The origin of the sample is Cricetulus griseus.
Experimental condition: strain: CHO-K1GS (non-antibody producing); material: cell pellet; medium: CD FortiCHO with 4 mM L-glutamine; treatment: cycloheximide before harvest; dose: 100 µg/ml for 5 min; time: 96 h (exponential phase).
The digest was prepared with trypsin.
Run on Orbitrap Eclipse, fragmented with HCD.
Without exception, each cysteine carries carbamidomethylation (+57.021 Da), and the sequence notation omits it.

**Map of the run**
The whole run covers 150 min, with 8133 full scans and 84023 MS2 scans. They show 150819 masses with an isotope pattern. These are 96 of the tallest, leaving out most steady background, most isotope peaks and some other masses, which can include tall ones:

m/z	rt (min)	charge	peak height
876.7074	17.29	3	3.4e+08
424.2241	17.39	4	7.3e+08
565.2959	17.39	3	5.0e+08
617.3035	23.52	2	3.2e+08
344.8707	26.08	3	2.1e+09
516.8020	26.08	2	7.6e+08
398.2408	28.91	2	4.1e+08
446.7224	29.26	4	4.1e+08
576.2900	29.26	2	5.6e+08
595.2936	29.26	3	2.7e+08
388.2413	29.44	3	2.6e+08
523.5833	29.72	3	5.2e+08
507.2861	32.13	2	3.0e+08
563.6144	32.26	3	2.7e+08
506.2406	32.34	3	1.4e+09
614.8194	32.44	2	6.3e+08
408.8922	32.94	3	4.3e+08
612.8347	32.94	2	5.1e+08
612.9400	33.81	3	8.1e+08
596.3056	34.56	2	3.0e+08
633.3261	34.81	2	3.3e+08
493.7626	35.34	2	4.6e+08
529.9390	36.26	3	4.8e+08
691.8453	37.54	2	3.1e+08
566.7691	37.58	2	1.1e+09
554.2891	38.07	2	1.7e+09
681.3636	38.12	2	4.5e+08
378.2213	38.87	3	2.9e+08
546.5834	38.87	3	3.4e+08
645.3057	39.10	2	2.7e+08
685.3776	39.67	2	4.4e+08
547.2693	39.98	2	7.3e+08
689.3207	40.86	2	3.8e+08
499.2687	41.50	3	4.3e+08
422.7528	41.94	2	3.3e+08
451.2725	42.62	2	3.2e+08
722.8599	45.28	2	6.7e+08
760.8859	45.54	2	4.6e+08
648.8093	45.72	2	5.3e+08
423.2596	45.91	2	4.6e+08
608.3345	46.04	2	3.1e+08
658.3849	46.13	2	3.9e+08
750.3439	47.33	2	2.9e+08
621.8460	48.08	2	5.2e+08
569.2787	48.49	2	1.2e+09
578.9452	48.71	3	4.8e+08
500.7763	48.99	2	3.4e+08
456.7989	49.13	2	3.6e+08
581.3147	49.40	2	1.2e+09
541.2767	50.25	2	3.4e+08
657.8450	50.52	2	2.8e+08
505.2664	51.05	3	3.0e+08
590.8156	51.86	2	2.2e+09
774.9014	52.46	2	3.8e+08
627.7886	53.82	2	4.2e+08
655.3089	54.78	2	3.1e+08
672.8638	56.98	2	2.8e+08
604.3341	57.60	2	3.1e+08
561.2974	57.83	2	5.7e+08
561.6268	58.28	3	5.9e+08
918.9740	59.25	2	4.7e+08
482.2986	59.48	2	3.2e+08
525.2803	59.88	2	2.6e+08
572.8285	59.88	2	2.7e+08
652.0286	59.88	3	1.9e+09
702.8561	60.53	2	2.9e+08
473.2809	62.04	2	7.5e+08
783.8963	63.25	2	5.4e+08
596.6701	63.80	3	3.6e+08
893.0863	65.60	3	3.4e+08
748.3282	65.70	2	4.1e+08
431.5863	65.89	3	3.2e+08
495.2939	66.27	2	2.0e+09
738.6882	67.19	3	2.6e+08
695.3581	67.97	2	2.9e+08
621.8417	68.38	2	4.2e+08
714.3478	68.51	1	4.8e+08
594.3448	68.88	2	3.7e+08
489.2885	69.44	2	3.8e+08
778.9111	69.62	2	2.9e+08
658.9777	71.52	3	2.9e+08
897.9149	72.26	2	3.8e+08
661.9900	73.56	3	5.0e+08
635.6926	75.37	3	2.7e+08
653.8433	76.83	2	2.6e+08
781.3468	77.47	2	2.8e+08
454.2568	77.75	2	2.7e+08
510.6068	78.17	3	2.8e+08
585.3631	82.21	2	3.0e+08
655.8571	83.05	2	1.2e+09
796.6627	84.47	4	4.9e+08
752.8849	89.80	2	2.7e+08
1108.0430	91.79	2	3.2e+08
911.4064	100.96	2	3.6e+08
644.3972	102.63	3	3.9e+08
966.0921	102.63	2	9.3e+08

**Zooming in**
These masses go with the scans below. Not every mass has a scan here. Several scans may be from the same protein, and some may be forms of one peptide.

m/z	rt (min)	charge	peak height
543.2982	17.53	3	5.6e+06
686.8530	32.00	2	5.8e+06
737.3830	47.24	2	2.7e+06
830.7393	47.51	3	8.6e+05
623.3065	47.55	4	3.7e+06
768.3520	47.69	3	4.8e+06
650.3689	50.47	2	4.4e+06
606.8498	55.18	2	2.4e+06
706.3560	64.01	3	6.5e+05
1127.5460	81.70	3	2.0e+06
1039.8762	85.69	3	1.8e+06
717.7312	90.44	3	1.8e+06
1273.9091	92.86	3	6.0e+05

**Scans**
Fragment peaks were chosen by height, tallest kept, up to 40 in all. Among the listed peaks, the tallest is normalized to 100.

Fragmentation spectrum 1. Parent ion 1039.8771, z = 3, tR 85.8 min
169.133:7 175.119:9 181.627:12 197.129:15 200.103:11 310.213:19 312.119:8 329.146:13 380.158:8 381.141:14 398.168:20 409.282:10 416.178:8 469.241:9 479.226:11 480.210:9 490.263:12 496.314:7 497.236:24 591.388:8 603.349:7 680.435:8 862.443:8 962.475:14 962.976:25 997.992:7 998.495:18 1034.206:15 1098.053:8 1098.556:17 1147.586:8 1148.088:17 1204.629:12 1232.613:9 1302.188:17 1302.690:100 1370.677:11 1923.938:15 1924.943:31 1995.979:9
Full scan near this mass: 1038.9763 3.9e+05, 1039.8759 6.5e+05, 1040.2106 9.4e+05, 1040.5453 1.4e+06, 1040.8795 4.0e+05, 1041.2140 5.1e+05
Suggested sequence: QAESVPVIVSLAPENTLHSDLQGEIGASQK (0.90)
From: A kinase anchor protein 12 (Akap12, A0A8C2MXL0)
Assigned peaks: 200.10: b2, 310.21: internal-PVI, 312.12: b3-NH3, 329.15: b3, 398.17: b4-H2O, 409.28: internal-VPVI, 416.18: b4, 490.26: y5, 496.31: internal-PVIVS, 497.24: b5-H2O, 603.35: y6, 962.48: y18++, 962.98: y18++ M+1, 997.99: y19++, 1034.21: prec-NH3+++, 1098.05: y21++, 1098.56: y21++ M+1, 1147.59: y22++, 1148.09: y22++ M+1, 1232.61: y12, 1302.19: y25++, 1923.94: y18, 1924.94: y18 M+1

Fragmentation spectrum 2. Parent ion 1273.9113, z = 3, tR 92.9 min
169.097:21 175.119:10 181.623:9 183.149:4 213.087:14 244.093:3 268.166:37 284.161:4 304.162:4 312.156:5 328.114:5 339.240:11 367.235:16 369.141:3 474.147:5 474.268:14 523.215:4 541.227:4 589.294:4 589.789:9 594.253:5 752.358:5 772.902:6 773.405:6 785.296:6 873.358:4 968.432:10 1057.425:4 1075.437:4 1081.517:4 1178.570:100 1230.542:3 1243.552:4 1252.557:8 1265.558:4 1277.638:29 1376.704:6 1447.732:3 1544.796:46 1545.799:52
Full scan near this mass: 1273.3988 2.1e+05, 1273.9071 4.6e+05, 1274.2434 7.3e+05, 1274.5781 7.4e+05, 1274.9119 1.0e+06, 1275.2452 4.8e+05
Suggested sequence: QEQATAEDMASTEVNEDDPDVPAVVPLSEYDAVER (0.90)
From: A kinase anchor protein 12 (Akap12, A0A8C2MXL0)
Assigned peaks: 169.10: internal-PA, 175.12: y1, 213.09: internal-DP, 244.09: internal-NE, 268.17: internal-VPA, 304.16: y2, 312.16: internal-PDV, 328.11: internal-DDP, 367.24: internal-VPAV, 369.14: b3-NH3, 474.15: internal-NEDD, 474.27: y4, 541.23: b5-NH3, 589.29: y5, 589.79: y10++, 752.36: y6, 772.90: y14++, 773.41: y14++ M+1, 873.36: b8, 968.43: y8, 1057.43: b10-H2O, 1075.44: b10, 1081.52: y9, 1178.57: y10, 1277.64: y11, 1376.70: y12, 1447.73: y13, 1544.80: y14, 1545.80: y14 M+1

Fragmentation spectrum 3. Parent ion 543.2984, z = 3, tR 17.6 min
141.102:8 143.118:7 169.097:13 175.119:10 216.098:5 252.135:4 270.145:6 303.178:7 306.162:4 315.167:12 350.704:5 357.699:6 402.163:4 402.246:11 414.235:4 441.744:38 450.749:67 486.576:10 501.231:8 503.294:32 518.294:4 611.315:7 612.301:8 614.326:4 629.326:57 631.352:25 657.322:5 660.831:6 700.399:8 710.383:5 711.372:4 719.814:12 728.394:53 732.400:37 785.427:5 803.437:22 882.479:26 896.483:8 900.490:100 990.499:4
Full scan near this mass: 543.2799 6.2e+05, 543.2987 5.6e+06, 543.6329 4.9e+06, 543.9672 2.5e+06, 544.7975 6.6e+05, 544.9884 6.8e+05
Suggested sequence: VKGESQVPATQTVQR (0.99)
From: A kinase anchor protein 12 (Akap12, A0A8C2MXL0)
Assigned peaks: 141.10: internal-PA-CO, 169.10: internal-PA, 175.12: y1, 216.10: internal-SQ, 252.14: internal-PAT-H2O, 270.15: internal-PAT, 303.18: y2, 306.16: b6-H2O++, 315.17: b6++, 357.70: y6-H2O++, 402.16: internal-GESQ, 402.25: y3, 414.24: b4, 441.74: y8-H2O++, 450.75: y8++, 503.29: y4, 611.32: b6-H2O, 612.30: b6-NH3, 614.33: y5-NH3, 629.33: b6, 631.35: y5, 700.40: a7, 710.38: b7-H2O, 711.37: b7-NH3, 728.39: b7, 732.40: y6, 785.43: y7-H2O, 803.44: y7, 882.48: y8-H2O, 896.48: b9, 900.49: y8

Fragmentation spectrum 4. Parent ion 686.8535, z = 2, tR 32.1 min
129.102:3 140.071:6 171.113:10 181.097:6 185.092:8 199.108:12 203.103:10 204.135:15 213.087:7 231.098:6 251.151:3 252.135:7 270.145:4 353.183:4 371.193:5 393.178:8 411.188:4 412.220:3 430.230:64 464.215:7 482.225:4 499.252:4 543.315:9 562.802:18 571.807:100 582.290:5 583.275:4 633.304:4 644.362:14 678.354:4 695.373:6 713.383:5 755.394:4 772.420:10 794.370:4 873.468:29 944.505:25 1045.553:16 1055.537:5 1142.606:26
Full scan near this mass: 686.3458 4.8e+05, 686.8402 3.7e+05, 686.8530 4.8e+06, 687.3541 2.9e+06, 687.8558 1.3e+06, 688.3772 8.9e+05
Suggested sequence: ETPTATQTLPEGK (0.99)
From: A kinase anchor protein 12 (Akap12, A0A8C2MXL0)
Assigned peaks: 129.10: y1-H2O, 171.11: internal-TP-CO, 181.10: internal-TP-H2O, 199.11: internal-TP, 203.10: a2, 204.14: y2, 213.09: b2-H2O, 231.10: b2, 252.14: internal-PTA-H2O, 270.15: internal-PTA, 371.19: internal-TPTA, 411.19: b4-H2O, 412.22: y4-H2O, 430.23: y4, 482.23: b5-H2O, 499.25: internal-PTATQ, 543.32: y5, 562.80: y11-H2O++, 571.81: y11++, 583.28: b6-H2O, 644.36: y6, 755.39: y7-NH3, 772.42: y7, 873.47: y8, 944.51: y9, 1045.55: y10, 1142.61: y11

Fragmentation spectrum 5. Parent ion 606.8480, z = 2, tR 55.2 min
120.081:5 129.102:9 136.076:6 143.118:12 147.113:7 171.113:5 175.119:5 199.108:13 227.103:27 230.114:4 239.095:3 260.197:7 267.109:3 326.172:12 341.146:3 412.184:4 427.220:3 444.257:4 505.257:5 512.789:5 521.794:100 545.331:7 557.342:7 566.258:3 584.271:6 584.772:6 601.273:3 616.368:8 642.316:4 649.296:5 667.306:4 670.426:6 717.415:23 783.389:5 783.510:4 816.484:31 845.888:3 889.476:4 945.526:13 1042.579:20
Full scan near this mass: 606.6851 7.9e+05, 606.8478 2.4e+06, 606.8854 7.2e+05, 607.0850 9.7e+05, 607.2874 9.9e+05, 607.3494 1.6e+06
Suggested sequence: AVPEVTAGVELK (0.99)
From: A kinase anchor protein 12 (Akap12, A0A8C2MXL0)
Assigned peaks: 129.10: y1-H2O, 143.12: a2, 147.11: y1, 171.11: b2, 199.11: internal-PE-CO, 227.10: internal-PE, 230.11: internal-TAG, 260.20: y2, 326.17: internal-VPE, 427.22: internal-PEVT, 512.79: y10-H2O++, 521.79: y10++, 545.33: y5, 616.37: y6, 717.42: y7, 816.48: y8, 945.53: y9, 1042.58: y10

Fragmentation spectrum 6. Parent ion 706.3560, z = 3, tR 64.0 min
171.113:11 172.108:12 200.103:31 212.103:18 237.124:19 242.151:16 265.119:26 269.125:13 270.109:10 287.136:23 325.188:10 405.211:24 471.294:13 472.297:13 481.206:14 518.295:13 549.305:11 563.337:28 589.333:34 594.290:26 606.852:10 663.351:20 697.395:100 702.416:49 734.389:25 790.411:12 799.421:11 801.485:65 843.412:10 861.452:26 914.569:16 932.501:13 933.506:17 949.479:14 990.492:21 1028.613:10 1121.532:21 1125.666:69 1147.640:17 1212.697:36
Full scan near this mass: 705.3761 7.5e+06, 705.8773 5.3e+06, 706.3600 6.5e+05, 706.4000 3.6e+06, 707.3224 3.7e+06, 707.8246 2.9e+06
Suggested sequence: ALEKVEEVEEDSEALAVEK (0.60); or something else (0.40)
From: A kinase anchor protein 12 (Akap12, A0A8C2MXL0), if the peptide is right
Assigned peaks: 799.42: b7
Looks chimeric with: EYMEANWTLEK/2 at m/z 707.32, with 790.41: y6, 861.45: y7, 990.49: y8, 1121.53: y9

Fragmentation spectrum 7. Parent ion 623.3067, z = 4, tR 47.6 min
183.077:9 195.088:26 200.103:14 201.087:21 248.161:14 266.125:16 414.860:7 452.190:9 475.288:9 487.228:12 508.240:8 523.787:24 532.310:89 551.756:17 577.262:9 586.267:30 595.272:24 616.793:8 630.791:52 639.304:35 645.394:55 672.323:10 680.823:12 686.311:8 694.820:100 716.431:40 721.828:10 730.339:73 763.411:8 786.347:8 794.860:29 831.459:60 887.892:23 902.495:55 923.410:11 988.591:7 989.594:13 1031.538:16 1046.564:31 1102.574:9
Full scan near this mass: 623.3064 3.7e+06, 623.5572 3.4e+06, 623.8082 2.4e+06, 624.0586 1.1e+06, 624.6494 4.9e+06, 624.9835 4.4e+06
Suggested sequence: GHAADGLQHQSSAQAEADALGNLTK (0.99)
From: A kinase anchor protein 12 (Akap12, A0A8C2MXL0)
Assigned peaks: 183.08: internal-AE-H2O, 195.09: b2, 200.10: internal-AQ, 201.09: internal-AE, 248.16: y2, 266.13: b3, 452.19: b5, 475.29: y4, 487.23: b15+++, 508.24: b10++, 532.31: y5, 551.76: b11++, 586.27: b12-H2O++, 595.27: b12++, 630.79: b13++, 645.39: y6, 686.31: b14-NH3++, 694.82: b14++, 716.43: y7, 721.83: b15-NH3++, 730.34: b15++, 786.35: b16-NH3++, 794.86: b16++, 831.46: y8, 887.89: b18++, 902.50: y9, 923.41: b19++, 1031.54: y10, 1102.57: y11

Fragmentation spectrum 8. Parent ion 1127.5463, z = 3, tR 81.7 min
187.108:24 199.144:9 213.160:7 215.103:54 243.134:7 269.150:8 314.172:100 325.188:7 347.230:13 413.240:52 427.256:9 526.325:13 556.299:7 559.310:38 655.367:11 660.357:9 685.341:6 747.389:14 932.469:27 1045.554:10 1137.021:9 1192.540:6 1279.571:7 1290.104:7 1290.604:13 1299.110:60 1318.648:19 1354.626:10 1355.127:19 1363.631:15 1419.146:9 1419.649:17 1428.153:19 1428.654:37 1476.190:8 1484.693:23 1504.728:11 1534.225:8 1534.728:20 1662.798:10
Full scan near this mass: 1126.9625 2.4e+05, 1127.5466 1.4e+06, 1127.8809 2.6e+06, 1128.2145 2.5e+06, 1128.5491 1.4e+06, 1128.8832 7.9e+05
Suggested sequence: DVVVLEEPVQGSEAEHSAWGSEIGQSTPDSLK (0.99)
From: A kinase anchor protein 12 (Akap12, A0A8C2MXL0)
Assigned peaks: 187.11: a2, 199.14: internal-VV, 213.16: internal-VL, 215.10: b2, 243.13: internal-LE, 314.17: b3, 325.19: internal-PVQ, 347.23: y3, 413.24: b4, 526.33: b5, 559.31: y5, 655.37: b6, 660.36: y6, 747.39: y7, 932.47: y9, 1045.55: y10, 1137.02: y22++, 1192.54: y23-NH3++, 1290.10: y25-H2O++, 1290.60: y25-NH3++, 1299.11: y25++, 1318.65: y13, 1354.63: y26-H2O++, 1355.13: y26-NH3++, 1363.63: y26++, 1419.15: y27-H2O++, 1419.65: y27-NH3++, 1428.15: y27++, 1428.65: y27++ M+1, 1476.19: y28-NH3++, 1484.69: y28++, 1504.73: y14, 1534.23: y29++, 1534.73: y29++ M+1, 1662.80: y16

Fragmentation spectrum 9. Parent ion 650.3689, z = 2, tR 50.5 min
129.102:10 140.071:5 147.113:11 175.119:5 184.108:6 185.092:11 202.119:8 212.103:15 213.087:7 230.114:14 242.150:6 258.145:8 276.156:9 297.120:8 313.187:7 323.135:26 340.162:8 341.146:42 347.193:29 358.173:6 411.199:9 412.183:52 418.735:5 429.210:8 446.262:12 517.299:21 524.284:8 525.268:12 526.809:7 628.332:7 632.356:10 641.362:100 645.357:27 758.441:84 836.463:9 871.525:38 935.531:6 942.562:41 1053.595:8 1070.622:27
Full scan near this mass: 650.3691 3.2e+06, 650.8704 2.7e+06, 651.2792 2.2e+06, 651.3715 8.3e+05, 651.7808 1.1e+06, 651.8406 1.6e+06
Suggested sequence: QTQAILQAVAEK (0.99)
From: A kinase anchor protein 12 (Akap12, A0A8C2MXL0)
Assigned peaks: 129.10: y1-H2O, 147.11: y1, 202.12: a2, 212.10: b2-H2O, 213.09: b2-NH3, 230.11: b2, 242.15: internal-LQ, 258.15: y2-H2O, 276.16: y2, 313.19: internal-QAI, 340.16: b3-H2O, 341.15: b3-NH3, 347.19: y3, 358.17: b3, 411.20: b4-H2O, 412.18: b4-NH3, 429.21: b4, 446.26: y4, 517.30: y5, 524.28: b5-H2O, 525.27: b5-NH3, 526.81: y10-H2O++, 628.33: y6-NH3, 641.36: prec-H2O++, 645.36: y6, 758.44: y7, 836.46: b8-H2O, 871.53: y8, 935.53: b9-H2O, 942.56: y9, 1053.60: y10-NH3, 1070.62: y10

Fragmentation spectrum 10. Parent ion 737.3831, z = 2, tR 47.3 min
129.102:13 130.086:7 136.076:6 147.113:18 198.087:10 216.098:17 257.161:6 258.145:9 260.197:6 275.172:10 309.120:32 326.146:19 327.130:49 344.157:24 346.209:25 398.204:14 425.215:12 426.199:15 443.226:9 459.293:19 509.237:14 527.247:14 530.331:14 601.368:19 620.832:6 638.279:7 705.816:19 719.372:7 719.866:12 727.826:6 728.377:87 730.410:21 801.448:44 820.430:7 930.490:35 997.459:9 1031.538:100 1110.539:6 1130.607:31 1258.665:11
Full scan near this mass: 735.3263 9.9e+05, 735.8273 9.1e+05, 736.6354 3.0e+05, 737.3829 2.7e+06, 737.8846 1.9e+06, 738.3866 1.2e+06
Suggested sequence: QSQVTEAEAALAQK (0.99)
From: A kinase anchor protein 12 (Akap12, A0A8C2MXL0)
Assigned peaks: 129.10: y1-H2O, 130.09: y1-NH3, 147.11: y1, 198.09: b2-H2O, 216.10: b2, 257.16: y2-H2O, 258.15: y2-NH3, 275.17: y2, 326.15: b3-H2O, 327.13: b3-NH3, 344.16: b3, 346.21: y3, 425.22: b4-H2O, 426.20: b4-NH3, 443.23: b4, 459.29: y4, 527.25: b5-NH3, 530.33: y5, 601.37: y6, 620.83: y12-H2O++, 728.38: prec-H2O++, 730.41: y7, 801.45: y8, 930.49: y9, 997.46: b10-H2O, 1031.54: y10, 1110.54: b11-H2O, 1130.61: y11, 1258.67: y12

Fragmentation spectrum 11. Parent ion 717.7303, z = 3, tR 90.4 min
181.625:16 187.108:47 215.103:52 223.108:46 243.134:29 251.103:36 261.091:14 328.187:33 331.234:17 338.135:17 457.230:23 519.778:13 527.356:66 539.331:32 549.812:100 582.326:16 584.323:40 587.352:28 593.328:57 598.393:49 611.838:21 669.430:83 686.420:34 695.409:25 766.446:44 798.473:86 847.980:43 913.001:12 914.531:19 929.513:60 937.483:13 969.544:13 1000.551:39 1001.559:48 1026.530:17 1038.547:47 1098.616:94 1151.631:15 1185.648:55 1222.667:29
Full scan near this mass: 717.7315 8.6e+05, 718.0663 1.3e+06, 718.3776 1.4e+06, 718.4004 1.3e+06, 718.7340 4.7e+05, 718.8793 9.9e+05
Suggested sequence: DVLEPVKQELAMEAAPVLAK (0.99)
From: A kinase anchor protein 12 (Akap12, A0A8C2MXL0)
Assigned peaks: 187.11: a2, 215.10: b2, 243.13: internal-LE, 261.09: internal-ME, 328.19: b3, 331.23: y3, 457.23: b4, 519.78: b9++, 527.36: y5, 582.33: internal-PVKQE, 598.39: y6, 611.84: b11++, 669.43: y7, 695.41: internal-PVKQEL, 798.47: y8, 847.98: y16++, 929.51: y9, 1000.55: y10, 1038.55: b9, 1151.63: b10, 1222.67: b11
Looks chimeric with: SYSPSDLVELVAR/2 at m/z 718.38, with 251.10: b2, 338.14: b3, 587.35: y5, 686.42: y6, 914.53: y8, 1001.56: y9, 1098.62: y10, 1185.65: y11

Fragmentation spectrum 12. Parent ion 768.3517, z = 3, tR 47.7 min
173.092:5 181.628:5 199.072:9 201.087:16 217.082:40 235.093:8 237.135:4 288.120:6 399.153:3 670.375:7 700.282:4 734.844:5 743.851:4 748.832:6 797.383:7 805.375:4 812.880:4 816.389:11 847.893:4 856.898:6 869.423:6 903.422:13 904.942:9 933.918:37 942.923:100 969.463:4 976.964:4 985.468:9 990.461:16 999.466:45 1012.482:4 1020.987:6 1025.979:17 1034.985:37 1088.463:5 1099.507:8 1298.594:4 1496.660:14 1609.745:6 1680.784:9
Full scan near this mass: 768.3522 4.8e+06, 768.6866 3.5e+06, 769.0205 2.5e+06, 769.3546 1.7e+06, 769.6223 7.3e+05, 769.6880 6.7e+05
Suggested sequence: EMKPQTEEDLREPEGDLAES (0.90)
From: A kinase anchor protein 12 (Akap12, A0A8C2MXL0)
Assigned peaks: 173.09: internal-AE-CO, 201.09: internal-AE, 217.08: y2-H2O, 235.09: y2, 288.12: y3-H2O, 399.15: internal-PEGD, 700.28: internal-PQTEED, 734.84: b12-H2O++, 743.85: b12++, 847.89: b14-H2O++, 856.90: b14++, 933.92: b16-H2O++, 942.92: b16++, 990.46: b17-H2O++, 999.47: b17++, 1025.98: b18-H2O++, 1034.99: b18++, 1088.46: b9, 1099.51: b19++

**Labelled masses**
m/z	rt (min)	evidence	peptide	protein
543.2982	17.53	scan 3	VKGESQVPATQTVQR	Akap12
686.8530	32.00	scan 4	ETPTATQTLPEGK	Akap12
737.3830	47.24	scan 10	QSQVTEAEAALAQK	Akap12
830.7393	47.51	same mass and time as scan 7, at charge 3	GHAADGLQHQSSAQAEADALGNLTK	Akap12
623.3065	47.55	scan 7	GHAADGLQHQSSAQAEADALGNLTK	Akap12
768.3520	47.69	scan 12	EMKPQTEEDLREPEGDLAES	Akap12
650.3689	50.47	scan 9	QTQAILQAVAEK	Akap12
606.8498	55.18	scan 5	AVPEVTAGVELK	Akap12
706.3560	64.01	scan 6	ALEKVEEVEEDSEALAVEK (uncertain)	Akap12, if the peptide is right
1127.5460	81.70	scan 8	DVVVLEEPVQGSEAEHSAWGSEIGQSTPDSLK	Akap12
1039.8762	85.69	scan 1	QAESVPVIVSLAPENTLHSDLQGEIGASQK	Akap12
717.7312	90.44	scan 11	DVLEPVKQELAMEAAPVLAK	Akap12
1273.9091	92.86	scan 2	QEQATAEDMASTEVNEDDPDVPAVVPLSEYDAVER	Akap12

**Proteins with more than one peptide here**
- Scans 1, 2, 3, 4, 5, 7, 8, 9, 10, 11 and 12: 11 peptides of A kinase anchor protein 12 (Akap12, A0A8C2MXL0). These scans cover residues 804-838, 926-938, 1018-1044, 1070-1113, 1179-1192, 1214-1233, 1444-1473, 1648-1672 and 1705-1724 of its 1724 residues. Scan 6 may belong here too.